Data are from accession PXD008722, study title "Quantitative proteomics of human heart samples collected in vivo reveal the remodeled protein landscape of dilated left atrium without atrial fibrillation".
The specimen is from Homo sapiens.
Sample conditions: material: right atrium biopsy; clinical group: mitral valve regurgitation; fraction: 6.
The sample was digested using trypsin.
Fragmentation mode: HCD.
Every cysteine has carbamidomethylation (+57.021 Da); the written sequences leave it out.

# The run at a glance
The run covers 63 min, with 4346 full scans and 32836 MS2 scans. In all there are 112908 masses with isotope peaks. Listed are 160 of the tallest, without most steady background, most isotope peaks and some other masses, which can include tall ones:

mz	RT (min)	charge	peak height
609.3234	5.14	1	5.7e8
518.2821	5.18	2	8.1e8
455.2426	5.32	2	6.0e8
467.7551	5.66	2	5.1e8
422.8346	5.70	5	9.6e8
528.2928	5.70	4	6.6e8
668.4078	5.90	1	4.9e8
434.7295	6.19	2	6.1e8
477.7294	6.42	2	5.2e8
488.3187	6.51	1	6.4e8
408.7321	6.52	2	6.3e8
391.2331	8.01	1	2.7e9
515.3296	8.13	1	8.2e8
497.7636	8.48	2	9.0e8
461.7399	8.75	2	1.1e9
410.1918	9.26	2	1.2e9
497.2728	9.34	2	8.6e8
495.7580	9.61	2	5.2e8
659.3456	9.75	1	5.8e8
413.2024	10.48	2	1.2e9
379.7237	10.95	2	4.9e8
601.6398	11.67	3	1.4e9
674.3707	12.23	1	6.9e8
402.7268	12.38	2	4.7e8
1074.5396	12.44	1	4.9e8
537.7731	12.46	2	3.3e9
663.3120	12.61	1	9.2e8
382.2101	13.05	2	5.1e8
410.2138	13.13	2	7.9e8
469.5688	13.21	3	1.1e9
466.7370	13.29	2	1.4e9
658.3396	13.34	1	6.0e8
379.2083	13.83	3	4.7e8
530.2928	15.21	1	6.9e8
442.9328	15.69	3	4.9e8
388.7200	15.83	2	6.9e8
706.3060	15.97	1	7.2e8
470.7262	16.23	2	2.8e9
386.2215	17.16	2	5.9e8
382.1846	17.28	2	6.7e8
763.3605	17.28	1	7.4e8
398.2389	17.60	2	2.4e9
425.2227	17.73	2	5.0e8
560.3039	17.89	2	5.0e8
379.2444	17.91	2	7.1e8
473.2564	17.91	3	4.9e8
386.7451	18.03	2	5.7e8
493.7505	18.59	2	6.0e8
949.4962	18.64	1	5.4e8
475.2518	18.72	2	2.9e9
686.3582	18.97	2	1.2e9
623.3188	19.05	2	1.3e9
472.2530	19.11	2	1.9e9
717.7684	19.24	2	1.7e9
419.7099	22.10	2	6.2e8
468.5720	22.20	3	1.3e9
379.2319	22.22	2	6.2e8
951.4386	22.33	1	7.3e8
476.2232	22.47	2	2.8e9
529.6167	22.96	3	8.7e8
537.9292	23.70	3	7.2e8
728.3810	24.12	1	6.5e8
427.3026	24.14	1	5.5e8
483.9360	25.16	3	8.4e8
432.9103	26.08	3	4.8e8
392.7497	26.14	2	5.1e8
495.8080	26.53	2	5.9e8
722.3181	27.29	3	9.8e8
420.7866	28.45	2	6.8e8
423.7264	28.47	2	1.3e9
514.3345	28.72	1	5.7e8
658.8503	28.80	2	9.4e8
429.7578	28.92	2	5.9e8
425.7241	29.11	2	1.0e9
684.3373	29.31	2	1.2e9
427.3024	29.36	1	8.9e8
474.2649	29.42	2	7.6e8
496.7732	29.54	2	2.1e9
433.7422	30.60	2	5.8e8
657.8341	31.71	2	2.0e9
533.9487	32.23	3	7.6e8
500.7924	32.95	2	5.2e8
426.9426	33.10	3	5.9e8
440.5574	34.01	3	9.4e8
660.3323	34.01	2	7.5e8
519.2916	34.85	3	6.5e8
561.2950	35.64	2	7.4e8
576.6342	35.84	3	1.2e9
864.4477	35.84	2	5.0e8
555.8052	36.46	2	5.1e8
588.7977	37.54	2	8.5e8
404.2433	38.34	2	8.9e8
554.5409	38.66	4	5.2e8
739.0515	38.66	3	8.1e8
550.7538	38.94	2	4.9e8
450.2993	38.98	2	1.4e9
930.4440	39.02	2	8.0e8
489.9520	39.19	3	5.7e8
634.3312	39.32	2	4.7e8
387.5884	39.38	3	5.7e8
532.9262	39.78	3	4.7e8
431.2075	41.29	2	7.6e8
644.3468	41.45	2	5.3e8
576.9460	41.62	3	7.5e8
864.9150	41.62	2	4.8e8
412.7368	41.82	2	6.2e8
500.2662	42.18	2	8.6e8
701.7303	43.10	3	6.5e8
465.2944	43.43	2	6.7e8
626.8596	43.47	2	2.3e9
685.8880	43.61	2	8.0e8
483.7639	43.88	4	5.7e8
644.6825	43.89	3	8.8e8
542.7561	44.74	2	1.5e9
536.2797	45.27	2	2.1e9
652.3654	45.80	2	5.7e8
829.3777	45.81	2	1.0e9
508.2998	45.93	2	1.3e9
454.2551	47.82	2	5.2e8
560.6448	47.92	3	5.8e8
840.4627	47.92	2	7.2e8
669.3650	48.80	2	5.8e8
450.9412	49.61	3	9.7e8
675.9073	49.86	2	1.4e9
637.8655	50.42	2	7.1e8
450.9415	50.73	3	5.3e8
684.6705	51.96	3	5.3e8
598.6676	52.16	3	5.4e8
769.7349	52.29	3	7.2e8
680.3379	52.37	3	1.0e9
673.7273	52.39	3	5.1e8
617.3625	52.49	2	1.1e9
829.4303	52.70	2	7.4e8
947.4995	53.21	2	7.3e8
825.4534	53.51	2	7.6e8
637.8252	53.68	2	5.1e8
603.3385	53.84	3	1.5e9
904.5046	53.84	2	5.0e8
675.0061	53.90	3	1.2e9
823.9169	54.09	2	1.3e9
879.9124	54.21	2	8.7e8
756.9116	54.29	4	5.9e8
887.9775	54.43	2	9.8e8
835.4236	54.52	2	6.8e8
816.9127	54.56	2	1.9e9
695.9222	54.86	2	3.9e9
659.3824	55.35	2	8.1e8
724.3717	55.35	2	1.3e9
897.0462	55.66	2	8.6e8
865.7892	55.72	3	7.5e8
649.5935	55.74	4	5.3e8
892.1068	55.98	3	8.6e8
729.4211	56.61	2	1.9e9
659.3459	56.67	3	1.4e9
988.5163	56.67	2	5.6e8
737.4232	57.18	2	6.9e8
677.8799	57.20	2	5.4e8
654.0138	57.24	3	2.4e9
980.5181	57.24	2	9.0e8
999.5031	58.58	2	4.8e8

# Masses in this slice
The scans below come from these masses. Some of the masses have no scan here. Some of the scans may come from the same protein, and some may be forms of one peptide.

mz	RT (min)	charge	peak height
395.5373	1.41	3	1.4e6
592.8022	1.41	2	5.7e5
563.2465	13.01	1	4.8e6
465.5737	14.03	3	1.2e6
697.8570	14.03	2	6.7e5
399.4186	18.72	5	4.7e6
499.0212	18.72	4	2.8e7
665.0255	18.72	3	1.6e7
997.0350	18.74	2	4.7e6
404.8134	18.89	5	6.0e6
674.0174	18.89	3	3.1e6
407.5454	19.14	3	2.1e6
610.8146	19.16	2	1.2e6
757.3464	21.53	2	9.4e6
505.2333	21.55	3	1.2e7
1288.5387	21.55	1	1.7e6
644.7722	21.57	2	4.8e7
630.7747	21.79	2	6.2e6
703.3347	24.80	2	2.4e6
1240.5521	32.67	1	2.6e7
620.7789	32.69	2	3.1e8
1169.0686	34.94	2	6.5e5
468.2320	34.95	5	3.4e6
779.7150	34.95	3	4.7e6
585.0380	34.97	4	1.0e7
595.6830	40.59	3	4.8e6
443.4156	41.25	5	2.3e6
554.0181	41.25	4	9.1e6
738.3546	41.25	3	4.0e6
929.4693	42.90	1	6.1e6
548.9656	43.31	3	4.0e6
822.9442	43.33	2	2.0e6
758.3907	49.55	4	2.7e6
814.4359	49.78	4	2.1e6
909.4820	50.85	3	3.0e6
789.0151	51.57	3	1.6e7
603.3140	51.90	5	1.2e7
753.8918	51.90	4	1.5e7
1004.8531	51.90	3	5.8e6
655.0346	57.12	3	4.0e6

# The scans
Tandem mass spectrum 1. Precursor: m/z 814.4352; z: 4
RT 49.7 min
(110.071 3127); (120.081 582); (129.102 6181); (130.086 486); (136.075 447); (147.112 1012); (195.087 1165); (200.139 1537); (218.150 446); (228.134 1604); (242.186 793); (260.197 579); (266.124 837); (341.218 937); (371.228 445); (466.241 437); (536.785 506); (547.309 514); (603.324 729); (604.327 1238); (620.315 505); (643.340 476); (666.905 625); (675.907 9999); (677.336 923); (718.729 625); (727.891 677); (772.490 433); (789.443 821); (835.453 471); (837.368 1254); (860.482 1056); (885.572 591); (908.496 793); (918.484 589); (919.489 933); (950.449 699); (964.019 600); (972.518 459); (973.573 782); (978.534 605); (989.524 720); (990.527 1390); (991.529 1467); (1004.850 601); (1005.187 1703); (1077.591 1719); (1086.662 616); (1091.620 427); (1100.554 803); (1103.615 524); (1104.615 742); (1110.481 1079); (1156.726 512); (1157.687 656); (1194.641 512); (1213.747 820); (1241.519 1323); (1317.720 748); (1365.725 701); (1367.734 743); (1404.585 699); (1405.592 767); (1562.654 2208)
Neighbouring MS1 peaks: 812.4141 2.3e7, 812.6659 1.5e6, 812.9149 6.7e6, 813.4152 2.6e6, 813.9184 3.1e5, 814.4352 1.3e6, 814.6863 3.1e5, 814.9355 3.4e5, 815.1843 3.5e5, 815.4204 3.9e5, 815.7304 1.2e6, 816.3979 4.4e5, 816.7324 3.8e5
Putative peptide: LKEVQMHSFPLQFTLHCALLANKTDLAK isolated at M+1
Assignment confidence: 99%
Also possible: none close
Source protein: Leucine-rich PPR motif-containing protein, mitochondrial (LRPPRC, P42704)
Fragment assignments: {"immonium H": 110.071, "immonium F": 120.081, "y(1)-18": 129.102, "y(1)-17": 130.086, "y(1)": 147.112, "y(2)-18": 200.139, "y(2)": 218.150, "b(2)": 242.186, "b(3)": 371.228, "y(5)": 547.309, "y(19)^3+": 718.729, "y(13)^2+": 727.891, "y(7)": 789.443, "y(8)": 860.482, "y(16)^2+": 908.496, "y(17)^2+": 972.518, "y(9)": 973.573, "y(26)^3+": 1004.850, "y(26)^3+ iso1": 1005.187, "y(19)^2+": 1077.591, "b(9)": 1100.554, "y(11)": 1157.687, "y(21)^2+": 1194.641, "y(12)": 1317.720}

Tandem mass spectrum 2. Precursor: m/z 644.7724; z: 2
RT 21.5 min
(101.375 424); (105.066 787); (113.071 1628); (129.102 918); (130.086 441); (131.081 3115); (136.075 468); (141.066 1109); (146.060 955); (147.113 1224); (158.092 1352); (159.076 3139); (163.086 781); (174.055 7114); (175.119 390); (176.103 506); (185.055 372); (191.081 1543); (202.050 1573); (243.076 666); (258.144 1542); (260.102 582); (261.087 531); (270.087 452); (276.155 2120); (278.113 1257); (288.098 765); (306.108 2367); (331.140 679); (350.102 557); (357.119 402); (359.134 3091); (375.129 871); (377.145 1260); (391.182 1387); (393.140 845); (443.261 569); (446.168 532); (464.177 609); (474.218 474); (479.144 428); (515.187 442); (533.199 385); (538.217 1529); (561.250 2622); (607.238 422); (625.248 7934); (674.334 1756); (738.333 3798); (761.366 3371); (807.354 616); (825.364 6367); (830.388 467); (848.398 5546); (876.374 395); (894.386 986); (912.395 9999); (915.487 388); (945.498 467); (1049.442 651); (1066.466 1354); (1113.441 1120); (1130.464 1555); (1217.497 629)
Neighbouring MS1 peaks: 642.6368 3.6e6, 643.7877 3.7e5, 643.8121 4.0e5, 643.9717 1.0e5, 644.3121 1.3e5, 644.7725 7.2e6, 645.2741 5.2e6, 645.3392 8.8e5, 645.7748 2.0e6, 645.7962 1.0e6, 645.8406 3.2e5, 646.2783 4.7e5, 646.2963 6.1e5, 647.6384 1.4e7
Putative peptide: ASW[+31.9898]SSLSM[+15.9949]DEK
Assignment confidence: 90%
Also possible: none close
Source protein: Cytochrome c oxidase subunit 4 isoform 1, mitochondrial (COX4I1, P13073)
Fragment assignments: {"y(1)-18": 129.102, "y(1)-17": 130.086, "a(2)": 131.081, "b(2)-18": 141.066, "y(1)": 147.113, "b(2)": 159.076, "y(2)-18": 258.144, "y(2)": 276.155, "int. SW[+31.9898]-28": 278.113, "int. SW[+31.9898]-18": 288.098, "int. SW[+31.9898]": 306.108, "int. SM[+15.9949]D": 350.102, "b(3)-18": 359.134, "int. SW[+31.9898]S-18": 375.129, "b(3)": 377.145, "y(3)": 391.182, "int. SW[+31.9898]S": 393.140, "b(4)-18": 446.168, "b(4)": 464.177, "y(4)-64": 474.218, "int. SM[+15.9949]DE": 479.144, "b(5)-18": 533.199, "y(4)": 538.217, "y(5)-64": 561.250, "y(5)-18": 607.238, "y(5)": 625.248, "y(6)-64": 674.334, "y(6)": 738.333, "y(7)-64": 761.366, "y(7)-18": 807.354, "y(7)": 825.364, "y(8)-64": 848.398, "y(8)-18": 894.386, "y(8)": 912.395, "y(9)-64": 1066.466, "y(9)-17": 1113.441, "y(9)": 1130.464, "y(10)": 1217.497}

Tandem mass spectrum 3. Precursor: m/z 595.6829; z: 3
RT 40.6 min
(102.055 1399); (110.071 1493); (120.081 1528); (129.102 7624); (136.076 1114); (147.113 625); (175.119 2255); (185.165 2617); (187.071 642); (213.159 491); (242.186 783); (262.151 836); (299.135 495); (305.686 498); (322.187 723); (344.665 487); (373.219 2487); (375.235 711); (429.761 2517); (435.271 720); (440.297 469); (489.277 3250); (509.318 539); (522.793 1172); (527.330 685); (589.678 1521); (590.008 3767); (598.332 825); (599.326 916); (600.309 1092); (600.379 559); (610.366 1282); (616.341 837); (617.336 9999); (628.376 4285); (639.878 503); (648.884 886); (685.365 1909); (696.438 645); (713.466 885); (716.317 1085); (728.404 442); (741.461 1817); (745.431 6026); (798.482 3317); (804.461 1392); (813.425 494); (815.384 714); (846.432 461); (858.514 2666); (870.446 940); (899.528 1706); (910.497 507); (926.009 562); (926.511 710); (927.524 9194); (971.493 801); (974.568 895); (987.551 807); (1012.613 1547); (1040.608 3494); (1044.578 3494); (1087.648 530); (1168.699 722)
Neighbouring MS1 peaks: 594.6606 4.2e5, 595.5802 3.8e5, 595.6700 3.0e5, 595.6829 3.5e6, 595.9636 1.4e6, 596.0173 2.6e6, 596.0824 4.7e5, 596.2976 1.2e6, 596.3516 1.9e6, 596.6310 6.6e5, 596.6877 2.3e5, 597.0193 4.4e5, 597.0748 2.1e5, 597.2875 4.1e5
Putative peptide: RLGLSTLGELKQNLSR
Assignment confidence: 99%
Also possible: none close
Source protein: Tumor protein D54 (TPD52L2, O43399)
Fragment assignments: {"immonium E": 102.055, "y(1)": 175.119, "int. GE": 187.071, "int. LK": 242.186, "y(2)": 262.151, "b(6)-18^2+": 305.686, "y(6)^2+": 373.219, "y(3)": 375.235, "y(7)^2+": 429.761, "b(4)": 440.297, "y(4)": 489.277, "b(5)-18": 509.318, "y(9)^2+": 522.793, "b(5)": 527.330, "p-18^3+": 589.678, "p-17^3+": 590.008, "y(5)-18": 599.326, "y(5)-17": 600.309, "a(6)": 600.379, "b(6)-18": 610.366, "y(5)": 617.336, "b(6)": 628.376, "b(12)-18^2+": 639.878, "b(12)^2+": 648.884, "a(7)": 713.466, "y(6)-17": 728.404, "b(7)": 741.461, "y(6)": 745.431, "b(8)": 798.482, "y(7)": 858.514, "a(9)": 899.528, "b(9)-17": 910.497, "b(9)": 927.524, "y(8)": 987.551, "a(10)": 1012.613, "b(10)": 1040.608, "y(9)": 1044.578, "b(11)": 1168.699}

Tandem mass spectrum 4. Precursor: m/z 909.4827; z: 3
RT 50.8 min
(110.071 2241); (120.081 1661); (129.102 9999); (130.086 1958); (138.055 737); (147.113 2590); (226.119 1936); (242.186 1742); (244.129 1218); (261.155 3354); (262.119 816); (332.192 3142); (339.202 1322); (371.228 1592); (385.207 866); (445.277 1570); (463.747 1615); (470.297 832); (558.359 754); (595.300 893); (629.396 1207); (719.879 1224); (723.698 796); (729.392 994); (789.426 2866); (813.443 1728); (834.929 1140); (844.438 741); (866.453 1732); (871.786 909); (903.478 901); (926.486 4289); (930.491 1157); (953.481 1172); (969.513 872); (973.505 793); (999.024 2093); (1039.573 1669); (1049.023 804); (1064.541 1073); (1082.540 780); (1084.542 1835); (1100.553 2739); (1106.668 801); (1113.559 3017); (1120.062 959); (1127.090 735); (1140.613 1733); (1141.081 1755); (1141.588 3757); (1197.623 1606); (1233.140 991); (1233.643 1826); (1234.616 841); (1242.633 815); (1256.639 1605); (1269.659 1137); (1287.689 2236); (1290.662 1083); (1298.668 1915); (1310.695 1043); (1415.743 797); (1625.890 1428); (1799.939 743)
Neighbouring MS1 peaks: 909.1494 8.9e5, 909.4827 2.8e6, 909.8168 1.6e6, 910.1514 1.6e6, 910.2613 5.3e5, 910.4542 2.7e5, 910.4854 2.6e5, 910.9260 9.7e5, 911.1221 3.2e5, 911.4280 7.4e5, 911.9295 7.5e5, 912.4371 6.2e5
Putative peptide: LKEVQMHSFPLQFTLHCALLANK isolated at M+1
Assignment confidence: 99%
Also possible: none close
Source protein: Leucine-rich PPR motif-containing protein, mitochondrial (LRPPRC, P42704)
Fragment assignments: {"immonium H": 110.071, "immonium F": 120.081, "y(1)-18": 129.102, "y(1)-17": 130.086, "y(1)": 147.113, "b(2)": 242.186, "y(2)-17": 244.129, "y(2)": 261.155, "y(3)": 332.192, "int. PLQ": 339.202, "b(3)": 371.228, "y(4)": 445.277, "y(8)^2+": 463.747, "b(4)": 470.297, "y(5)": 558.359, "y(6)": 629.396, "b(12)^2+": 719.879, "b(6)": 729.392, "y(7)": 789.426, "y(14)^2+": 813.443, "b(14)-18^2+": 834.929, "b(7)": 866.453, "p-17^3+": 903.478, "y(8)": 926.486, "y(16)^2+": 930.491, "b(8)": 953.481, "y(17)^2+": 999.024, "y(9)": 1039.573, "b(17)^2+": 1049.023, "y(18)^2+": 1064.541, "b(9)-18": 1082.540, "b(18)^2+": 1084.542, "b(9)": 1100.553, "y(19)-17^2+": 1120.062, "y(10)": 1140.613, "b(19)^2+": 1141.081, "b(19)^2+ iso1": 1141.588, "b(21)^2+": 1233.140, "b(21)^2+ iso1": 1233.643, "y(21)^2+": 1242.633, "y(11)": 1287.689, "b(11)": 1310.695, "y(12)": 1415.743, "y(14)": 1625.890, "b(15)": 1799.939}

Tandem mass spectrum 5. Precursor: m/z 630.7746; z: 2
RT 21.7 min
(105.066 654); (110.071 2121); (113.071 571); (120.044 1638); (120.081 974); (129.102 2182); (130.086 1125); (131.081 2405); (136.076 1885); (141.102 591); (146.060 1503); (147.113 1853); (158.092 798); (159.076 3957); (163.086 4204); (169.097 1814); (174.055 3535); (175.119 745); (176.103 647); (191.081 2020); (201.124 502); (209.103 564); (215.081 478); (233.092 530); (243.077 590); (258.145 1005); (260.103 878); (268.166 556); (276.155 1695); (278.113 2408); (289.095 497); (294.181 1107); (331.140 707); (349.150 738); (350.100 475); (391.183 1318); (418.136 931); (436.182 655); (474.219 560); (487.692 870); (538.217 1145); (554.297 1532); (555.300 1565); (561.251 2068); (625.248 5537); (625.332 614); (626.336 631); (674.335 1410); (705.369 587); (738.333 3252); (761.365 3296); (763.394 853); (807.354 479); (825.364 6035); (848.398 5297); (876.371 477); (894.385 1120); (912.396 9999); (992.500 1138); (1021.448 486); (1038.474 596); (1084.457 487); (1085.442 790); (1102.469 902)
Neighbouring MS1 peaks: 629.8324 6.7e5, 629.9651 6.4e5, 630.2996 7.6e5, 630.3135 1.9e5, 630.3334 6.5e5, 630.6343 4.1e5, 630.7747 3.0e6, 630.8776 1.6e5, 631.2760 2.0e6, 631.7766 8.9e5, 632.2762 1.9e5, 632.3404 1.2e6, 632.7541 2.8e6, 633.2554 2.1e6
Against scan 2, the neutral mass is about 28.00 Da lighter. Shared peaks include scan 2's y(1), y(2), y(3), y(4), y(5), y(6), y(7) and y(8). Moved by the same mass: that scan's b(3) to 349.150, b(4) to 436.182, y(9) to 1102.469.
Putative peptide: ASW[+3.9949]SSLSM[+15.9949]DEK
Assignment confidence: 90%
Also possible: none close
Source protein: Cytochrome c oxidase subunit 4 isoform 1, mitochondrial (COX4I1, P13073)
Fragment assignments: {"y(1)-18": 129.102, "y(1)-17": 130.086, "a(2)": 131.081, "y(1)": 147.113, "b(2)": 159.076, "int. SL": 201.124, "y(2)-18": 258.145, "int. SW[+3.9949]-18": 260.103, "y(2)": 276.155, "int. SW[+3.9949]": 278.113, "b(3)-18": 331.140, "b(3)": 349.150, "int. SM[+15.9949]D": 350.100, "y(3)": 391.183, "b(4)": 436.182, "y(4)-64": 474.219, "y(4)": 538.217, "y(5)-64": 561.251, "y(5)": 625.248, "y(6)-64": 674.335, "y(6)": 738.333, "y(7)-64": 761.365, "y(7)-18": 807.354, "y(7)": 825.364, "y(8)-64": 848.398, "y(8)-18": 894.385, "y(8)": 912.396, "y(9)-64": 1038.474, "y(9)-18": 1084.457, "y(9)-17": 1085.442, "y(9)": 1102.469}

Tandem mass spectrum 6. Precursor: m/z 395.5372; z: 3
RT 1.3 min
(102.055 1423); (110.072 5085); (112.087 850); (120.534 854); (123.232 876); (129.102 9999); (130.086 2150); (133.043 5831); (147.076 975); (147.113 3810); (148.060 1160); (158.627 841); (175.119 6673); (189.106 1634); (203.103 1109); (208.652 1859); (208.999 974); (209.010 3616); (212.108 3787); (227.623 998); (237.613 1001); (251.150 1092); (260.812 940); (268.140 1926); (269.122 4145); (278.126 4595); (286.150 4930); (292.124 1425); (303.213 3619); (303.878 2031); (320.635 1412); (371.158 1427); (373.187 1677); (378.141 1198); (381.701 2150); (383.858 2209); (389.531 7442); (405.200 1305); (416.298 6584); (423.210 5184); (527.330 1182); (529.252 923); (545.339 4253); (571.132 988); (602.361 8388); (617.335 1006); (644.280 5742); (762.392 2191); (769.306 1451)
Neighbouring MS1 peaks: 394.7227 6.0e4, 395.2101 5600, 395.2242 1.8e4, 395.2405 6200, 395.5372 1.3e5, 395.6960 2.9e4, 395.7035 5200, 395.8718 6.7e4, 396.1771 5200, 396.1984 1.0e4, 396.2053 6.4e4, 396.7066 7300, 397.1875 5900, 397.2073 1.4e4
Putative peptide: ERHCGELKR
Assignment confidence: 99%
Also possible: none close
Source protein: Tumor protein D54 (TPD52L2, O43399)
Fragment assignments: {"a(1)": 102.055, "immonium H": 110.072, "immonium R-17": 112.087, "immonium C(cam)": 133.043, "y(1)": 175.119, "b(3)-18^2+": 203.103, "y(3)^2+": 208.652, "b(3)^2+": 212.108, "b(2)-18": 268.140, "b(2)-17": 269.122, "b(2)": 286.150, "b(4)^2+": 292.124, "y(2)": 303.213, "b(5)^2+": 320.635, "y(6)-17^2+": 373.187, "y(6)^2+": 381.701, "p-18^3+": 389.531, "b(3)-18": 405.200, "y(3)": 416.298, "b(3)": 423.210, "y(4)-18": 527.330, "y(4)": 545.339, "y(5)": 602.361, "y(6)": 762.392, "b(6)": 769.306}

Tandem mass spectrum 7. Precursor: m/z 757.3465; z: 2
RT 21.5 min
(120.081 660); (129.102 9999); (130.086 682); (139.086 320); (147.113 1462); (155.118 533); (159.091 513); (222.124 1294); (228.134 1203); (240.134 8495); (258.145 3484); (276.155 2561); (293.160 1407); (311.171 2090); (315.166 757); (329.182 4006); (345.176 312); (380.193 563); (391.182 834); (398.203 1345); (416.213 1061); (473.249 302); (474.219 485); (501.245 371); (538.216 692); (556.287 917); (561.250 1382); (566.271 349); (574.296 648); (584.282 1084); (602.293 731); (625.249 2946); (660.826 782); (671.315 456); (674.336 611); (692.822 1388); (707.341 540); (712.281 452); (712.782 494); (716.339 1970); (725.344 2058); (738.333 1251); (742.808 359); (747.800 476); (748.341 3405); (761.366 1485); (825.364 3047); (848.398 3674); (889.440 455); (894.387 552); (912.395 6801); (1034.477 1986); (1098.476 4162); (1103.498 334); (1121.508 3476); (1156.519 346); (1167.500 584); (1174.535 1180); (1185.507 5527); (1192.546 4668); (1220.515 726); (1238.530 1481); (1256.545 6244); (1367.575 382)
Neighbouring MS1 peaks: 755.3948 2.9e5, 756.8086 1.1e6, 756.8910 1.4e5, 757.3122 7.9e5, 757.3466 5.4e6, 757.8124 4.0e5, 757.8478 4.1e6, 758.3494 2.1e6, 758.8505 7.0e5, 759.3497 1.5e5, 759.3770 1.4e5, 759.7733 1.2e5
Relative to scan 2, the neutral mass is about 225.15 Da heavier. The peaks in common include scan 2's y(1), y(2), y(3), y(4), y(5), y(6), y(7) and y(8). Moved by the same mass: scan 2's b(3) to 602.293 (b(5) here).
Putative peptide: EKASWSSLSM[+15.9949]DEK
Assignment confidence: 99%
Also possible: none close
Source protein: Cytochrome c oxidase subunit 4 isoform 1, mitochondrial (COX4I1, P13073)
Fragment assignments: {"y(1)-18": 129.102, "y(1)-17": 130.086, "y(1)": 147.113, "immonium W": 159.091, "b(2)-18": 240.134, "b(2)": 258.145, "y(2)": 276.155, "b(3)-18": 311.171, "b(3)": 329.182, "y(3)": 391.182, "b(4)-18": 398.203, "b(4)": 416.213, "int. KASW": 473.249, "y(4)-64": 474.219, "y(4)": 538.216, "y(5)-64": 561.250, "a(5)": 574.296, "b(5)-18": 584.282, "b(5)": 602.293, "y(5)": 625.249, "y(12)-64^2+": 660.826, "b(6)-18": 671.315, "y(6)-64": 674.336, "y(12)^2+": 692.822, "p-64^2+": 725.344, "y(6)": 738.333, "p-18^2+": 748.341, "y(7)-64": 761.366, "y(7)": 825.364, "y(8)-64": 848.398, "b(8)": 889.440, "y(8)-18": 894.387, "y(8)": 912.395, "y(9)-64": 1034.477, "y(9)": 1098.476, "y(10)-64": 1121.508, "y(10)-18": 1167.500, "b(11)-64": 1174.535, "y(10)": 1185.507, "y(11)-64": 1192.546, "b(11)-18": 1220.515, "b(11)": 1238.530, "y(11)": 1256.545, "b(12)": 1367.575}

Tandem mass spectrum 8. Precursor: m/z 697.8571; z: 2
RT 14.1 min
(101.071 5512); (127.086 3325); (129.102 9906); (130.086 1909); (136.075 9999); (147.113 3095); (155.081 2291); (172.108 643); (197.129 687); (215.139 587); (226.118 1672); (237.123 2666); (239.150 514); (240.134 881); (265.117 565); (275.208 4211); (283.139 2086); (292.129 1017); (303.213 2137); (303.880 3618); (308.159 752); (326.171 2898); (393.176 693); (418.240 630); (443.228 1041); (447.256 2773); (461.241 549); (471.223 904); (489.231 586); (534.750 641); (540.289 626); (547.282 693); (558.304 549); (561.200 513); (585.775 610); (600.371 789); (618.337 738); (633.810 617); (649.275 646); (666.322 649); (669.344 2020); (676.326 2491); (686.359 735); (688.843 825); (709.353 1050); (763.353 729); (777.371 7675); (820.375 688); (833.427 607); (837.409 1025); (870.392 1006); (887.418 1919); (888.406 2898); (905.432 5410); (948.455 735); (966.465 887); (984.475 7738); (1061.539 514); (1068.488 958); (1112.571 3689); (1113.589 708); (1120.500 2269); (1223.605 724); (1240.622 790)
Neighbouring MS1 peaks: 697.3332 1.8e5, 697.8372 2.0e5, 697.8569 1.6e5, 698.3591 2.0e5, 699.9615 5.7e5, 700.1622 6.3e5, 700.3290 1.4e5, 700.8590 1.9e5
Putative peptide: GPQKFQFDGDKK
Assignment confidence: 99%
Also possible: none close
Source protein: 6-phosphogluconate dehydrogenase, decarboxylating (PGD, P52209)
Fragment assignments: {"immonium Q": 101.071, "a(2)": 127.086, "y(1)-18": 129.102, "y(1)-17": 130.086, "y(1)": 147.113, "b(2)": 155.081, "y(2)": 275.208, "b(3)": 283.139, "y(4)": 447.256, "b(5)-18": 540.289, "b(5)": 558.304, "y(11)^2+": 669.344, "b(6)": 686.359, "p-18^2+": 688.843, "y(6)": 709.353, "y(7)-17": 820.375, "b(7)": 833.427, "y(7)": 837.409, "b(8)": 948.455, "y(8)-18": 966.465, "y(8)": 984.475, "y(9)": 1112.571, "b(10)": 1120.500, "y(10)-17": 1223.605, "y(10)": 1240.622}

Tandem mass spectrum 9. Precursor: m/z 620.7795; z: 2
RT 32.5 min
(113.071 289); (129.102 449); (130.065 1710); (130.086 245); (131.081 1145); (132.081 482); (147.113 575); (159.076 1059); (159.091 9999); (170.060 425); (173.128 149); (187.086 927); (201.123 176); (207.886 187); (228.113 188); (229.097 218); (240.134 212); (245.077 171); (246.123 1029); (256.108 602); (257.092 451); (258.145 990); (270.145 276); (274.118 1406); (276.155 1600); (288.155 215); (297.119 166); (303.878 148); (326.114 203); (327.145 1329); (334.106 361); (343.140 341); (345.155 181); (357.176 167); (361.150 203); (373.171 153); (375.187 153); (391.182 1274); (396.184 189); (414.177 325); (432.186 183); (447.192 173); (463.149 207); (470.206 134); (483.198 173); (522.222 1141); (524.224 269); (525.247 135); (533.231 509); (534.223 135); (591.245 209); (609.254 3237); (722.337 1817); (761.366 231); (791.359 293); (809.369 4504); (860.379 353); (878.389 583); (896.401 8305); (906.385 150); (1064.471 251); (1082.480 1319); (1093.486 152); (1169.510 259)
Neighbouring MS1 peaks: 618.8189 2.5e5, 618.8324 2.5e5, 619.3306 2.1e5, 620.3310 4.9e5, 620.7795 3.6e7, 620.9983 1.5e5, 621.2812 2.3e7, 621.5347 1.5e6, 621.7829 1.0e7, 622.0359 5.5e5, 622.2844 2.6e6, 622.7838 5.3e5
Compared with scan 5, the neutral mass is about 19.99 Da lighter. Shared peaks include that scan's b(2), y(1), y(2) and y(3). Shifted by that mass: that scan's y(9) to 1082.480.
Putative peptide: ASWSSLSMDEK
Assignment confidence: 99%
Also possible: none close
Source protein: Cytochrome c oxidase subunit 4 isoform 1, mitochondrial (COX4I1, P13073)
Fragment assignments: {"y(1)-18": 129.102, "y(1)-17": 130.086, "a(2)": 131.081, "y(1)": 147.113, "b(2)": 159.076, "immonium W": 159.091, "int. SL-28": 173.128, "int. SL": 201.123, "int. DE": 245.077, "int. SW-28": 246.123, "int. SW-18": 256.108, "y(2)-18": 258.145, "int. SSL-18": 270.145, "int. SW": 274.118, "y(2)": 276.155, "int. SSL": 288.155, "b(3)-18": 327.145, "int. SMD": 334.106, "int. SWS-18": 343.140, "b(3)": 345.155, "int. SWS": 361.150, "y(3)-18": 373.171, "int. SSLS": 375.187, "y(3)": 391.182, "y(7)-18^2+": 396.184, "b(4)-18": 414.177, "b(4)": 432.186, "int. LSMD": 447.192, "int. SMDE": 463.149, "y(4)": 522.222, "y(9)-17^2+": 533.231, "y(5)-18": 591.245, "y(5)": 609.254, "y(6)": 722.337, "y(7)-18": 791.359, "y(7)": 809.369, "y(8)-18": 878.389, "y(8)": 896.401, "y(9)-18": 1064.471, "y(9)": 1082.480, "y(10)": 1169.510}

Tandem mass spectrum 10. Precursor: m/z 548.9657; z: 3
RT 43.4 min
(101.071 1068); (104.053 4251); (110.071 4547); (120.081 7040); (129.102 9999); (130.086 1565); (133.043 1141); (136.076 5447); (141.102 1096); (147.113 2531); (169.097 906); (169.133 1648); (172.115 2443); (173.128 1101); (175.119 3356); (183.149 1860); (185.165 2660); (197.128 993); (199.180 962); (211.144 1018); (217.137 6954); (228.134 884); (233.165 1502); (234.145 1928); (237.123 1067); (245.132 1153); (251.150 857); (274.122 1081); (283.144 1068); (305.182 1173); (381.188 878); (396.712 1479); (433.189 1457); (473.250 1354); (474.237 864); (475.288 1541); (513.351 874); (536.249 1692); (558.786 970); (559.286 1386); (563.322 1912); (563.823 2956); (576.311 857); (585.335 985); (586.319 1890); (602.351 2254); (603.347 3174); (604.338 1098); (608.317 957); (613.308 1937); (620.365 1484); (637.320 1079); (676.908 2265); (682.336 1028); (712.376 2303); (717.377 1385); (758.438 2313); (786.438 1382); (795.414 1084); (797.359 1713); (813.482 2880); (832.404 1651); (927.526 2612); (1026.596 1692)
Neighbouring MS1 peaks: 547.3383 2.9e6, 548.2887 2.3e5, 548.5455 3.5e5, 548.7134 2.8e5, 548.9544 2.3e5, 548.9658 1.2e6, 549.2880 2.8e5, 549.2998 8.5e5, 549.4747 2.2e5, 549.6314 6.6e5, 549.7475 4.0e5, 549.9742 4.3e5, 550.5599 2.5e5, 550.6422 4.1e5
Putative peptide: MLDMKVNPIQGLASK
Assignment confidence: 99%
Also possible: none close
Source protein: Cytochrome c oxidase subunit 4 isoform 1, mitochondrial (COX4I1, P13073)
Fragment assignments: {"immonium Q": 101.071, "immonium M": 104.053, "y(1)-18": 129.102, "y(1)-17": 130.086, "y(1)": 147.113, "a(2)": 217.137, "y(2)": 234.145, "b(2)": 245.132, "y(3)": 305.182, "int. MKVN": 473.250, "int. DMKV": 474.237, "y(5)": 475.288, "y(6)-18": 585.335, "y(6)-17": 586.319, "y(6)": 603.347, "y(8)": 813.482, "b(7)": 832.404, "y(9)": 927.526, "y(10)": 1026.596}

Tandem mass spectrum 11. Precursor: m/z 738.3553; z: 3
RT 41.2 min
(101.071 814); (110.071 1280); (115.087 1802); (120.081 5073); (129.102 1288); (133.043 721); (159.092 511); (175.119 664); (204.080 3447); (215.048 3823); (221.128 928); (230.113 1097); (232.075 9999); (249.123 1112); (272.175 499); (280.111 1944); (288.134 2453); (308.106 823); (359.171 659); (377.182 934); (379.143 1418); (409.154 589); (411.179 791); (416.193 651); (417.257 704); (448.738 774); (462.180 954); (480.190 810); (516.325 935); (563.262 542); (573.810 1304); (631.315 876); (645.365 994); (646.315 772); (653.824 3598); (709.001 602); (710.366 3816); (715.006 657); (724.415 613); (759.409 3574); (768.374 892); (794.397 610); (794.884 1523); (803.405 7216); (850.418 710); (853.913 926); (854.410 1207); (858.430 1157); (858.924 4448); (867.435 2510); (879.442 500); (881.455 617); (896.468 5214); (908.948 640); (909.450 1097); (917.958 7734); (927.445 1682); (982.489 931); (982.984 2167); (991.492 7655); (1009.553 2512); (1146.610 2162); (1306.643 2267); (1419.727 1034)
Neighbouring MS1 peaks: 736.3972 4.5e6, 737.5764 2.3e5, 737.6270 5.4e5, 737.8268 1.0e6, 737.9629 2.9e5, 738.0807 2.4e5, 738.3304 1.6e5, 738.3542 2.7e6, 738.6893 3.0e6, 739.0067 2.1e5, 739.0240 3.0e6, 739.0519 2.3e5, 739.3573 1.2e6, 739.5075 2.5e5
Putative peptide: ACFTQWLCHLHNEVNRK
Assignment confidence: 99%
Also possible: none close
Source protein: FAD-linked sulfhydryl oxidase ALR (GFER, P55789)
Fragment assignments: {"immonium Q": 101.071, "immonium H": 110.071, "immonium F": 120.081, "y(1)-18": 129.102, "immonium C(cam)": 133.043, "immonium W": 159.092, "a(2)": 204.080, "int. FT-28": 221.128, "int. TQ": 230.113, "b(2)": 232.075, "int. FT": 249.123, "int. CF-28": 280.111, "int. CF": 308.106, "int. FTQ-18": 359.171, "int. FTQ": 377.182, "b(3)": 379.143, "int. CFT": 409.154, "int. LCH": 411.179, "int. TQW": 416.193, "y(3)": 417.257, "y(7)^2+": 448.738, "b(4)-18": 462.180, "b(4)": 480.190, "y(4)": 516.325, "int. FTQW": 563.262, "y(9)^2+": 573.810, "y(5)": 645.365, "y(10)^2+": 653.824, "y(11)^2+": 710.366, "y(6)": 759.409, "y(12)-18^2+": 794.397, "y(12)^2+": 803.405, "y(13)-18^2+": 858.430, "y(13)-17^2+": 858.924, "y(13)^2+": 867.435, "y(7)-17": 879.442, "y(7)": 896.468, "y(14)-18^2+": 908.948, "y(14)-17^2+": 909.450, "y(14)^2+": 917.958, "y(15)-18^2+": 982.489, "y(15)-17^2+": 982.984, "y(15)^2+": 991.492, "y(8)": 1009.553, "y(9)": 1146.610, "y(10)": 1306.643, "y(11)": 1419.727}

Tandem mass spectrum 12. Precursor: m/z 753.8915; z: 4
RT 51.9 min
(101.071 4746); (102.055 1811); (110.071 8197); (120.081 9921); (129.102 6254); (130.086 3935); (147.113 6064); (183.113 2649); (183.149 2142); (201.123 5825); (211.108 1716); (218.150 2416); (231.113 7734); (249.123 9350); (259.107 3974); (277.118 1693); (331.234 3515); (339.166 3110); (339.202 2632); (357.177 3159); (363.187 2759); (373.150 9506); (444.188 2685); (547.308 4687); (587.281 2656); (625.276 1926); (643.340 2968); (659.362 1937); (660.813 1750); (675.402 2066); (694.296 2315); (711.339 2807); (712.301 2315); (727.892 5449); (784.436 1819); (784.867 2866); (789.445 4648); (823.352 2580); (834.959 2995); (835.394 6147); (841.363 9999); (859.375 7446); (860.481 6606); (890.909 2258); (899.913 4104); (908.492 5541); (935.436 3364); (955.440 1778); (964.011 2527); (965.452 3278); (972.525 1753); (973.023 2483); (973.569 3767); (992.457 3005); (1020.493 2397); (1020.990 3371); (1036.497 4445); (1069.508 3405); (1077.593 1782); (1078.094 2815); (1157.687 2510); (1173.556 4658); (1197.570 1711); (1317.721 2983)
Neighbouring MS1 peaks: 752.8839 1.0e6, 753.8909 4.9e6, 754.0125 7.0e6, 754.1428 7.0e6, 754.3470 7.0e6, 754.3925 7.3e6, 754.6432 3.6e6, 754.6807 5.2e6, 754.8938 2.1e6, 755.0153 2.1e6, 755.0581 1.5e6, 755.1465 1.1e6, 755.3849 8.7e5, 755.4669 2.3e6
Putative peptide: EVQMHSFPLQFTLHCALLANKTDLAK
Assignment confidence: 99%
Also possible: none close
Source protein: Leucine-rich PPR motif-containing protein, mitochondrial (LRPPRC, P42704)
Fragment assignments: {"immonium Q": 101.071, "a(1)": 102.055, "immonium H": 110.071, "immonium F": 120.081, "y(1)-18": 129.102, "y(1)-17": 130.086, "y(1)": 147.113, "a(2)": 201.123, "b(2)-18": 211.108, "y(2)": 218.150, "int. FT-18": 231.113, "int. FT": 249.123, "y(3)": 331.234, "b(3)-18": 339.166, "int. PLQ": 339.202, "b(3)": 357.177, "y(5)": 547.308, "b(5)": 625.276, "y(12)^2+": 659.362, "y(6)": 675.402, "b(6)-18": 694.296, "b(6)": 712.301, "y(13)^2+": 727.892, "y(14)^2+": 784.436, "y(7)": 789.445, "y(15)^2+": 834.959, "b(7)-18": 841.363, "b(7)": 859.375, "y(8)": 860.481, "y(16)^2+": 908.492, "b(16)-17^2+": 955.440, "y(17)-17^2+": 964.011, "y(17)^2+": 972.525, "y(17)^2+ iso1": 973.023, "y(9)": 973.569, "b(17)^2+": 1020.493, "b(17)^2+ iso1": 1020.990, "b(9)": 1069.508, "y(19)^2+": 1077.593, "y(19)^2+ iso1": 1078.094, "y(11)": 1157.687, "b(10)": 1197.570, "y(12)": 1317.721}

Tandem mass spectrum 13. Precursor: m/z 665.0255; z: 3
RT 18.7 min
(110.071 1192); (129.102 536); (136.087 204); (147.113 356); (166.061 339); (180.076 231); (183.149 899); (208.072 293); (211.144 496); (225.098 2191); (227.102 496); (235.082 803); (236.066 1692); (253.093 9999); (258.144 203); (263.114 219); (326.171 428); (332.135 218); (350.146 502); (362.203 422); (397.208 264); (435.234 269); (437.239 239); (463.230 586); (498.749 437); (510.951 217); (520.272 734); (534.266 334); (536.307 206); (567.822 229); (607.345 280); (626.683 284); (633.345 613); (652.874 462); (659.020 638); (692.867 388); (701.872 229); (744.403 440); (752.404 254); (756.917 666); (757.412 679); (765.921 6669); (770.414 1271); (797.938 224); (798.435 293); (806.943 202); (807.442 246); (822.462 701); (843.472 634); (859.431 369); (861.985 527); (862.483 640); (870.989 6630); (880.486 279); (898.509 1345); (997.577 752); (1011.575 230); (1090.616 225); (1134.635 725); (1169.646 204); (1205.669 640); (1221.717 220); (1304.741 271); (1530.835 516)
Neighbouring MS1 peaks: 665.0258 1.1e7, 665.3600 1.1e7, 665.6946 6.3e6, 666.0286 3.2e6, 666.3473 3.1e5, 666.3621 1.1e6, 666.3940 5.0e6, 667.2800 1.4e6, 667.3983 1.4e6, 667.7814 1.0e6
Putative peptide: DHPLPEVAHVKHLSASQK
Assignment confidence: 99%
Also possible: none close
Source protein: Cytochrome c oxidase subunit 4 isoform 1, mitochondrial (COX4I1, P13073)
Fragment assignments: {"immonium H": 110.071, "y(1)-18": 129.102, "y(1)": 147.113, "int. PL-28": 183.149, "int. PL": 211.144, "a(2)": 225.098, "int. PE": 227.102, "b(2)-18": 235.082, "b(2)": 253.093, "y(2)-17": 258.144, "int. PEV": 326.171, "b(3)-18": 332.135, "b(3)": 350.146, "y(3)": 362.203, "int. PEVA": 397.208, "a(4)": 435.234, "int. PLPE": 437.239, "b(4)": 463.230, "b(9)^2+": 498.749, "y(5)": 520.272, "int. PEVAH": 534.266, "int. PLPEV": 536.307, "y(10)^2+": 567.822, "int. PLPEVA": 607.345, "y(17)^3+": 626.683, "y(12)^2+": 652.874, "p-18^3+": 659.020, "y(7)-18": 752.404, "y(14)-18^2+": 756.917, "y(14)-17^2+": 757.412, "y(14)^2+": 765.921, "y(7)": 770.414, "y(15)^2+": 822.462, "b(8)": 859.431, "y(16)-18^2+": 861.985, "y(16)-17^2+": 862.483, "y(16)^2+": 870.989, "y(8)": 898.509, "y(9)": 997.577, "y(10)": 1134.635, "y(11)": 1205.669, "y(12)": 1304.741, "y(14)": 1530.835}

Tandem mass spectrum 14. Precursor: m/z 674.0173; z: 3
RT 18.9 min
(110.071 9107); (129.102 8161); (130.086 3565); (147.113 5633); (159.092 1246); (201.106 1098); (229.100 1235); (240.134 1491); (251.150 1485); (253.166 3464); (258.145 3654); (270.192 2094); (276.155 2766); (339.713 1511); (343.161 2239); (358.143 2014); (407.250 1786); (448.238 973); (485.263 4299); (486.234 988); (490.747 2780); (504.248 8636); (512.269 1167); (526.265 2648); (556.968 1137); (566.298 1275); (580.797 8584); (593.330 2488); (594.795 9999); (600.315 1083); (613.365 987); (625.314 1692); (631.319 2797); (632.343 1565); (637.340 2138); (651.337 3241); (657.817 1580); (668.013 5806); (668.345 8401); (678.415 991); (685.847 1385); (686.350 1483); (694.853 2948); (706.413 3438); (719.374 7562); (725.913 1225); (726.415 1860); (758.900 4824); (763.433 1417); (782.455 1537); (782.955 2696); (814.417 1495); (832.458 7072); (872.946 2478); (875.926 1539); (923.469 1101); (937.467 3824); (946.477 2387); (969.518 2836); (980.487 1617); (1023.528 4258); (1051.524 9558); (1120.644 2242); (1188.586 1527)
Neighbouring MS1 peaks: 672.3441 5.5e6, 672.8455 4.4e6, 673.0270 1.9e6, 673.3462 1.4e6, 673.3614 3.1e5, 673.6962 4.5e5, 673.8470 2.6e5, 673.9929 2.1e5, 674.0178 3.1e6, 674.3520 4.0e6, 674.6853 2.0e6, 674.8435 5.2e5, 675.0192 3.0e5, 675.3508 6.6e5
Putative peptide: IRHWIGCGAHLSKPMEK
Assignment confidence: 99%
Also possible: none close
Source protein: Small ribosomal subunit protein bS16m (MRPS16, Q9Y3D3)
Fragment assignments: {"immonium H": 110.071, "y(1)-18": 129.102, "y(1)-17": 130.086, "y(1)": 147.113, "immonium W": 159.092, "int. PM-28": 201.106, "int. PM": 229.100, "int. HL": 251.150, "b(2)-17": 253.166, "y(2)-18": 258.145, "b(2)": 270.192, "y(2)": 276.155, "int. PME": 358.143, "b(3)": 407.250, "y(8)^2+": 485.263, "y(4)-18": 486.234, "b(8)^2+": 490.747, "y(4)": 504.248, "y(9)-17^2+": 512.269, "b(9)^2+": 526.265, "b(4)": 593.330, "b(10)^2+": 594.795, "y(5)": 632.343, "b(11)^2+": 651.337, "y(12)^2+": 657.817, "p-18^3+": 668.013, "p-17^3+": 668.345, "a(5)": 678.415, "b(12)-18^2+": 685.847, "b(12)-18^2+ iso1": 686.350, "b(12)^2+": 694.853, "b(5)": 706.413, "y(6)": 719.374, "b(13)^2+": 758.900, "b(6)": 763.433, "y(7)": 832.458, "b(15)^2+": 872.946, "y(15)^2+": 875.926, "b(7)": 923.469, "b(16)^2+": 937.467, "y(8)": 969.518, "b(8)": 980.487, "y(9)-17": 1023.528, "b(9)": 1051.524, "b(10)": 1188.586}

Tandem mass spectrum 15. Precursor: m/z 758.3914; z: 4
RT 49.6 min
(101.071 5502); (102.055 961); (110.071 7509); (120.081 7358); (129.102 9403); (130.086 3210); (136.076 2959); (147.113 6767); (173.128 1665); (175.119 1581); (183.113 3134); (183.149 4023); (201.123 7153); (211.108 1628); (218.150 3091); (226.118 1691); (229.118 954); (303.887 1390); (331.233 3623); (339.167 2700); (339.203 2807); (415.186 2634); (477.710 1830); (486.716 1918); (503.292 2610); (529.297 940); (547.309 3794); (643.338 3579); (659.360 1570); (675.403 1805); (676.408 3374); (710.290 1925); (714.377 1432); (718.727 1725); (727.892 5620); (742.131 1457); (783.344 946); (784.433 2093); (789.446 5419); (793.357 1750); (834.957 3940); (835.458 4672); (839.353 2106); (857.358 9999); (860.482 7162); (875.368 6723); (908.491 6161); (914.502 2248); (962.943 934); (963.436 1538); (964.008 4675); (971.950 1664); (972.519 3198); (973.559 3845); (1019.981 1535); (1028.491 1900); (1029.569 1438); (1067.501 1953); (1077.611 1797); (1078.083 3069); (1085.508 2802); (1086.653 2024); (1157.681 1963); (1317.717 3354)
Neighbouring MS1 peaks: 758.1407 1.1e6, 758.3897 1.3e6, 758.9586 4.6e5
Putative peptide: EVQM[+15.9949]HSFPLQFTLHCALLANKTDLAK isolated at M+2
Assignment confidence: 90%
Also possible: EVQMH[+15.9949]SFPLQFTLHCALLANKTDLAK isolated at M+2 5%
Source protein: Leucine-rich PPR motif-containing protein, mitochondrial (LRPPRC, P42704)
Fragment assignments, taking the likeliest candidate: {"immonium Q": 101.071, "a(1)": 102.055, "immonium H": 110.071, "immonium F": 120.081, "y(1)-18": 129.102, "y(1)-17": 130.086, "y(1)": 147.113, "a(2)": 201.123, "b(2)-18": 211.108, "y(2)": 218.150, "b(2)": 229.118, "y(3)": 331.233, "b(3)-18": 339.167, "int. PLQ": 339.203, "b(8)-18^2+": 477.710, "b(8)^2+": 486.716, "y(5)-18": 529.297, "y(5)": 547.309, "y(12)^2+": 659.360, "y(6)": 675.403, "y(6) iso1": 676.408, "b(6)-18": 710.290, "y(19)^3+": 718.727, "y(13)^2+": 727.892, "y(14)^2+": 784.433, "y(7)": 789.446, "y(15)^2+": 834.957, "y(15)^2+ iso1": 835.458, "b(7)-18": 857.358, "y(8)": 860.482, "b(7)": 875.368, "y(16)^2+": 908.491, "b(16)-18^2+": 962.943, "b(16)-17^2+": 963.436, "y(17)-17^2+": 964.008, "b(16)^2+": 971.950, "y(17)^2+": 972.519, "y(9)": 973.559, "b(17)-17^2+": 1019.981, "b(17)^2+": 1028.491, "b(9)-18": 1067.501, "b(9)": 1085.508, "y(10)": 1086.653, "y(11)": 1157.681, "y(12)": 1317.717}

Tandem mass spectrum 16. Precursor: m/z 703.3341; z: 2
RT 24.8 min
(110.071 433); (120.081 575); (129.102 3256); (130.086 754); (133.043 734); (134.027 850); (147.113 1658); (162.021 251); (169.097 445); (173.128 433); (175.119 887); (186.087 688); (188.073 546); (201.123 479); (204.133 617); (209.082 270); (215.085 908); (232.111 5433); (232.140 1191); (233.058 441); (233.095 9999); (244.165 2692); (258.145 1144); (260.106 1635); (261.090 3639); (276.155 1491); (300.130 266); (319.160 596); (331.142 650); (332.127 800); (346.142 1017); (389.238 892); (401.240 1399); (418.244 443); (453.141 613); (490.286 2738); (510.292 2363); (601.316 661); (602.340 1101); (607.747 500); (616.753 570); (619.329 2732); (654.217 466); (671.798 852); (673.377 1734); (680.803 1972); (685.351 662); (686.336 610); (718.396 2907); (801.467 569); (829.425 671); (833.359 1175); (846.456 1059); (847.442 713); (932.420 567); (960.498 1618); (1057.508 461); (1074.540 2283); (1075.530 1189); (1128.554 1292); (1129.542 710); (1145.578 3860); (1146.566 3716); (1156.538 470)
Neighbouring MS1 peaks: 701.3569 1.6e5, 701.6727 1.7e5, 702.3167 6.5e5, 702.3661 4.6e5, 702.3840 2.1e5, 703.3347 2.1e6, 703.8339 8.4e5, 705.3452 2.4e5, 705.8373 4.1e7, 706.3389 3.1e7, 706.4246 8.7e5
Putative peptide: CVAN[+0.9840]NQVETLEK
Assignment confidence: 55%
Also possible: none close
Source protein: Leucine-rich PPR motif-containing protein, mitochondrial (LRPPRC, P42704), if the peptide is right
Fragment assignments: {"y(1)-18": 129.102, "y(1)-17": 130.086, "a(1)": 133.043, "y(1)": 147.113, "a(2)": 232.111, "y(2)-18": 258.145, "b(2)": 260.106, "y(2)": 276.155, "b(3)": 331.142, "y(3)": 389.238, "y(4)": 490.286, "y(5)-18": 601.316, "y(5)": 619.329, "y(6)": 718.396, "y(7)-17": 829.425, "y(7)": 846.456, "y(8)": 960.498, "y(9)-18": 1057.508, "y(9)": 1075.530, "y(10)-18": 1128.554, "y(10)-17": 1129.542, "y(10)": 1146.566}

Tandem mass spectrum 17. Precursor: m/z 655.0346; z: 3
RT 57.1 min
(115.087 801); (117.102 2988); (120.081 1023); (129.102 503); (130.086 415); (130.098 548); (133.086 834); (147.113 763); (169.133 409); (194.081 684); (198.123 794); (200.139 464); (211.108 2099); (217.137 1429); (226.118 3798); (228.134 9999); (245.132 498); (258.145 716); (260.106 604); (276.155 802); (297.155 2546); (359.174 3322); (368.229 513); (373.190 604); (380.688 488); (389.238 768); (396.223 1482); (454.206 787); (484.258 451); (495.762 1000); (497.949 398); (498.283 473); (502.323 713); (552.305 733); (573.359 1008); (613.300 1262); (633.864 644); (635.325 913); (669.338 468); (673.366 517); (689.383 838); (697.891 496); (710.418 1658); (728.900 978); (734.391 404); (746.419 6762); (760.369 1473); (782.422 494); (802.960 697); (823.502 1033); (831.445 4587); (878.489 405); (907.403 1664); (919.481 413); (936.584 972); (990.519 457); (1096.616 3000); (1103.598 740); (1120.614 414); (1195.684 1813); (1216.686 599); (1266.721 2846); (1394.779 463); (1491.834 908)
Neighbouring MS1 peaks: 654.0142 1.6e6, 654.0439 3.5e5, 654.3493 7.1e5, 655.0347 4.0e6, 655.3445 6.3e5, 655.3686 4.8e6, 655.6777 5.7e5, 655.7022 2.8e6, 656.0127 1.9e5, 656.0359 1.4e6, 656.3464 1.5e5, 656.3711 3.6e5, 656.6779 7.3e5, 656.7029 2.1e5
Putative peptide: VQMLPQAVCLLHALLEK
Assignment confidence: 99%
Also possible: none close
Source protein: Laforin (EPM2A, O95278)
Fragment assignments: {"y(1)-18": 129.102, "y(1)-17": 130.086, "y(1)": 147.113, "int. PQ-28": 198.123, "a(2)": 200.139, "b(2)-17": 211.108, "int. ML-28": 217.137, "int. PQ": 226.118, "b(2)": 228.134, "int. ML": 245.132, "y(2)-18": 258.145, "int. QM": 260.106, "y(2)": 276.155, "int. PQA": 297.155, "b(3)": 359.174, "int. QML": 373.190, "y(3)": 389.238, "int. PQAV": 396.223, "y(4)": 502.323, "y(5)": 573.359, "y(11)^2+": 633.864, "int. PQAVCL": 669.338, "y(12)-17^2+": 689.383, "y(12)^2+": 697.891, "y(6)": 710.418, "y(13)^2+": 746.419, "y(14)^2+": 802.960, "y(7)": 823.502, "y(8)": 936.584, "y(9)": 1096.616, "y(10)": 1195.684, "y(11)": 1266.721, "y(12)": 1394.779, "y(13)": 1491.834}

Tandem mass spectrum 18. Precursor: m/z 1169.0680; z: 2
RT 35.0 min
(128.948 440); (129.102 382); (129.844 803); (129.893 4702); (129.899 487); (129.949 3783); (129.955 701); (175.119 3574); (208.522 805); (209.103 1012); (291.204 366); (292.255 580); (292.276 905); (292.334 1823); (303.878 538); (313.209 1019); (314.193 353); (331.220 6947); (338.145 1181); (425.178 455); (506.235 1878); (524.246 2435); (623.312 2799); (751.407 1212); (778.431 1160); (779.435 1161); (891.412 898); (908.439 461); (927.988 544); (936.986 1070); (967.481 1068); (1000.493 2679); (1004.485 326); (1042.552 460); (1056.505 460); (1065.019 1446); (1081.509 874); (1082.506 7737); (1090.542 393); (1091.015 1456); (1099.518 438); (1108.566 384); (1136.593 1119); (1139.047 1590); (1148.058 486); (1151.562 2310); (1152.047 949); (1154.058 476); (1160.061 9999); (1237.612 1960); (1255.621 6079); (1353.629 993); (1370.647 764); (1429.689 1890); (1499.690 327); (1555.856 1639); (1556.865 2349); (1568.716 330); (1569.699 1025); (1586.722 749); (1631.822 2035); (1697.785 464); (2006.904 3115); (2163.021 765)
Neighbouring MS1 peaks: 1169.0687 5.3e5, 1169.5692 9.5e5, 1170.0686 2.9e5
Putative peptide: AHESVVKSEDFSLPAYMDRR
Assignment confidence: 99%
Also possible: none close
Source protein: Cytochrome c oxidase subunit 4 isoform 1, mitochondrial (COX4I1, P13073)
Fragment assignments: {"y(1)": 175.119, "b(2)": 209.103, "y(2)-18": 313.209, "y(2)-17": 314.193, "y(2)": 331.220, "b(3)": 338.145, "b(4)": 425.178, "b(5)-18": 506.235, "b(5)": 524.246, "b(6)": 623.312, "b(7)": 751.407, "y(7)-17": 891.412, "y(7)": 908.439, "b(9)": 967.481, "y(17)^2+": 1000.493, "y(18)-17^2+": 1056.505, "y(18)^2+": 1065.019, "b(10)": 1082.506, "y(9)-18": 1090.542, "p-18^2+": 1160.061, "y(10)-18": 1237.612, "y(10)": 1255.621, "y(11)-17": 1353.629, "y(11)": 1370.647, "b(13)": 1429.689, "y(12)": 1499.690, "y(13)-18": 1568.716, "y(13)-17": 1569.699, "y(13)": 1586.722, "y(14)-17": 1697.785, "b(18)": 2006.904, "b(19)": 2163.021}

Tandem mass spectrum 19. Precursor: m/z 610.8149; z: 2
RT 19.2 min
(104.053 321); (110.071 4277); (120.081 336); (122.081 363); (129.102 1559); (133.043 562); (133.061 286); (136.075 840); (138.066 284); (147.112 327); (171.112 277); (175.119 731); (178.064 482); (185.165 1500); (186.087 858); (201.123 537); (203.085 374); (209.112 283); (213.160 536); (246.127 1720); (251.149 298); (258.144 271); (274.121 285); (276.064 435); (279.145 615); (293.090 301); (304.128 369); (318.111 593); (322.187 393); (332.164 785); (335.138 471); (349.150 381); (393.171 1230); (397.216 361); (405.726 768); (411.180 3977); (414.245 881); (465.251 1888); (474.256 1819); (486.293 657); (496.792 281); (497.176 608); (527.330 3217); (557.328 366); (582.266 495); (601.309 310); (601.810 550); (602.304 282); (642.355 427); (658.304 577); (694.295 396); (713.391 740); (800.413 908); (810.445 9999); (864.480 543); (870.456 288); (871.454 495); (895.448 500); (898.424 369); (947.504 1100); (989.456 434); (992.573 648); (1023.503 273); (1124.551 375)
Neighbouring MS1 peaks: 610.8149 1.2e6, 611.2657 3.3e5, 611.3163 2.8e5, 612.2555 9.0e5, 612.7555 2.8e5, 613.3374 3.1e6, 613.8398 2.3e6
Putative peptide: CIHPADIPAAR
Assignment confidence: 99%
Also possible: none close
Source protein: Threonine synthase-like 1 (THNSL1, Q8IYQ7)
Fragment assignments: {"immonium H": 110.071, "a(1)": 133.043, "y(1)": 175.119, "a(2)": 246.127, "int. IH": 251.149, "b(2)": 274.121, "b(3)-18": 393.171, "y(4)-17": 397.216, "y(8)^2+": 405.726, "b(3)": 411.180, "y(4)": 414.245, "y(9)-18^2+": 465.251, "y(9)^2+": 474.256, "y(5)": 527.330, "p-18^2+": 601.810, "p-17^2+": 602.304, "y(6)": 642.355, "b(6)": 694.295, "y(7)": 713.391, "y(8)": 810.445, "y(9)": 947.504}

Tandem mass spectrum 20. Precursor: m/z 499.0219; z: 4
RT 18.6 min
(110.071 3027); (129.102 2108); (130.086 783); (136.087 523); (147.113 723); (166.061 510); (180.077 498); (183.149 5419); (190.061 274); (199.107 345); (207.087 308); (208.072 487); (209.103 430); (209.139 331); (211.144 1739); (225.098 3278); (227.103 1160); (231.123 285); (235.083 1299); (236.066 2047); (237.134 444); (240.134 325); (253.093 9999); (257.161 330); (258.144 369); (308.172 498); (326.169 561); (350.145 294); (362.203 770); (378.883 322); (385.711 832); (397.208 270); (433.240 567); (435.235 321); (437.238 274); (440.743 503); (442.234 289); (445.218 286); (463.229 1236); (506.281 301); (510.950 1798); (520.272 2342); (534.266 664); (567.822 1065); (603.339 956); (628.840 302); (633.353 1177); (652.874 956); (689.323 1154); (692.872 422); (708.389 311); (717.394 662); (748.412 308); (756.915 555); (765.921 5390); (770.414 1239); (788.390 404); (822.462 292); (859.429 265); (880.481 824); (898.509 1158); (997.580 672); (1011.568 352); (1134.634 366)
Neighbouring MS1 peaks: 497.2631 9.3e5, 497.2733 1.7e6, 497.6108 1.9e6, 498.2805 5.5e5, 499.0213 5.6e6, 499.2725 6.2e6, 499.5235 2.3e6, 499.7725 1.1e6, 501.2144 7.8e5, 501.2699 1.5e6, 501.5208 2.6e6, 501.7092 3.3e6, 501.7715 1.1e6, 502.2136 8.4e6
Same neutral mass as scan 13, at another charge and at about the same time. The peaks in common include scan 13's y(7), y(8), y(9), y(10), y(10)^2+, y(12)^2+, y(14)^2+ and y(15)^2+.
Putative peptide: DHPLPEVAHVKHLSASQK
Assignment confidence: 99%
Also possible: none close
Source protein: Cytochrome c oxidase subunit 4 isoform 1, mitochondrial (COX4I1, P13073)
Fragment assignments: {"immonium H": 110.071, "y(1)-18": 129.102, "y(1)-17": 130.086, "y(1)": 147.113, "int. PL-28": 183.149, "int. PE-28": 199.107, "int. AH": 209.103, "int. HV-28": 209.139, "int. PL": 211.144, "a(2)": 225.098, "int. PE": 227.103, "b(2)-18": 235.083, "int. HV": 237.134, "b(2)": 253.093, "y(2)-18": 257.161, "y(2)-17": 258.144, "y(6)-18^2+": 308.172, "int. PEV": 326.169, "b(3)": 350.145, "y(3)": 362.203, "y(10)^3+": 378.883, "y(7)^2+": 385.711, "int. PEVA": 397.208, "y(4)": 433.240, "a(4)": 435.235, "int. PLPE": 437.238, "b(4)-18": 445.218, "b(4)": 463.229, "y(14)^3+": 510.950, "y(5)": 520.272, "int. PEVAH": 534.266, "y(10)^2+": 567.822, "y(11)^2+": 603.339, "y(6)": 633.353, "y(12)^2+": 652.874, "b(6)": 689.323, "y(13)-18^2+": 708.389, "y(13)^2+": 717.394, "y(14)-18^2+": 756.915, "y(14)^2+": 765.921, "y(7)": 770.414, "b(7)": 788.390, "y(15)^2+": 822.462, "b(8)": 859.429, "y(8)": 898.509, "y(9)": 997.580, "y(10)": 1134.634}

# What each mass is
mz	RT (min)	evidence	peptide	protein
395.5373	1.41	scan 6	ERHCGELKR	TPD52L2
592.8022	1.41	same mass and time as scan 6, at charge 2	ERHCGELKR	TPD52L2
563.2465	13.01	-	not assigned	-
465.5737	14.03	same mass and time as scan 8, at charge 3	GPQKFQFDGDKK	PGD
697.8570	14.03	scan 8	GPQKFQFDGDKK	PGD
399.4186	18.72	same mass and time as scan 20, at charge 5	DHPLPEVAHVKHLSASQK	COX4I1
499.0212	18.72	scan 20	DHPLPEVAHVKHLSASQK	COX4I1
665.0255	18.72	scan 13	DHPLPEVAHVKHLSASQK	COX4I1
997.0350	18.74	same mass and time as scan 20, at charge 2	DHPLPEVAHVKHLSASQK	COX4I1
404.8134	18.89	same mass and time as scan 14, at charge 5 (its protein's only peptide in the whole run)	IRHWIGCGAHLSKPMEK	MRPS16 (rests on one peptide)
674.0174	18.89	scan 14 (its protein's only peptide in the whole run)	IRHWIGCGAHLSKPMEK	MRPS16 (rests on one peptide)
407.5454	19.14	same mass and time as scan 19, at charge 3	CIHPADIPAAR	THNSL1
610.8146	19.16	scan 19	CIHPADIPAAR	THNSL1
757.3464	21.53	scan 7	EKASWSSLSM[+15.9949]DEK	COX4I1
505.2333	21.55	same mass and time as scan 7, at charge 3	EKASWSSLSM[+15.9949]DEK	COX4I1
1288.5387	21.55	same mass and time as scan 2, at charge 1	ASW[+31.9898]SSLSM[+15.9949]DEK	COX4I1
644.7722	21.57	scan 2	ASW[+31.9898]SSLSM[+15.9949]DEK	COX4I1
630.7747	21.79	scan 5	ASW[+3.9949]SSLSM[+15.9949]DEK	COX4I1
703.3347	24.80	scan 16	CVAN[+0.9840]NQVETLEK (uncertain)	LRPPRC, if the peptide is right
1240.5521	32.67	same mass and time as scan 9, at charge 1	ASWSSLSMDEK	COX4I1
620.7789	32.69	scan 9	ASWSSLSMDEK	COX4I1
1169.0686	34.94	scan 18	AHESVVKSEDFSLPAYMDRR	COX4I1
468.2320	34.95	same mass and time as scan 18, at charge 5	AHESVVKSEDFSLPAYMDRR	COX4I1
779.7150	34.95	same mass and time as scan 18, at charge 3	AHESVVKSEDFSLPAYMDRR	COX4I1
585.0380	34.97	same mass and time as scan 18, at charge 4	AHESVVKSEDFSLPAYMDRR	COX4I1
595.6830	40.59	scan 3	RLGLSTLGELKQNLSR	TPD52L2
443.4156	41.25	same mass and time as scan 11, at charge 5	ACFTQWLCHLHNEVNRK	GFER
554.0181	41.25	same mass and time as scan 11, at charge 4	ACFTQWLCHLHNEVNRK	GFER
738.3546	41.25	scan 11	ACFTQWLCHLHNEVNRK	GFER
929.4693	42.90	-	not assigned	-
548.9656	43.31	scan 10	MLDMKVNPIQGLASK	COX4I1
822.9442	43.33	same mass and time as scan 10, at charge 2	MLDMKVNPIQGLASK	COX4I1
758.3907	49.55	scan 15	EVQM[+15.9949]HSFPLQFTLHCALLANKTDLAK isolated at M+2 (site uncertain)	LRPPRC
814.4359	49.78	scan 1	LKEVQMHSFPLQFTLHCALLANKTDLAK isolated at M+1	LRPPRC
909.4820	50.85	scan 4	LKEVQMHSFPLQFTLHCALLANK isolated at M+1	LRPPRC
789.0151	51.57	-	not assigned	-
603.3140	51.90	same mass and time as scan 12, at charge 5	EVQMHSFPLQFTLHCALLANKTDLAK	LRPPRC
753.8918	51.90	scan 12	EVQMHSFPLQFTLHCALLANKTDLAK	LRPPRC
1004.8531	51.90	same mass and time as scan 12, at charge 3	EVQMHSFPLQFTLHCALLANKTDLAK	LRPPRC
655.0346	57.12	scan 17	VQMLPQAVCLLHALLEK	EPM2A

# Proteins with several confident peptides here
- Scans 1, 4, 12 and 15: 3 peptides of Leucine-rich PPR motif-containing protein, mitochondrial (LRPPRC, P42704). These scans cover residues 397-424 of its 1394 residues. Scan 16 may belong here too.
- Scans 2, 5, 7, 9, 10, 13, 18 and 20: 5 peptides of Cytochrome c oxidase subunit 4 isoform 1, mitochondrial (COX4I1, P13073). These scans cover residues 23-60, 66-78 and 145-159 of its 169 residues.
- Scans 3 and 6: 2 peptides of Tumor protein D54 (TPD52L2, O43399). These scans cover residues 71-95 of its 206 residues.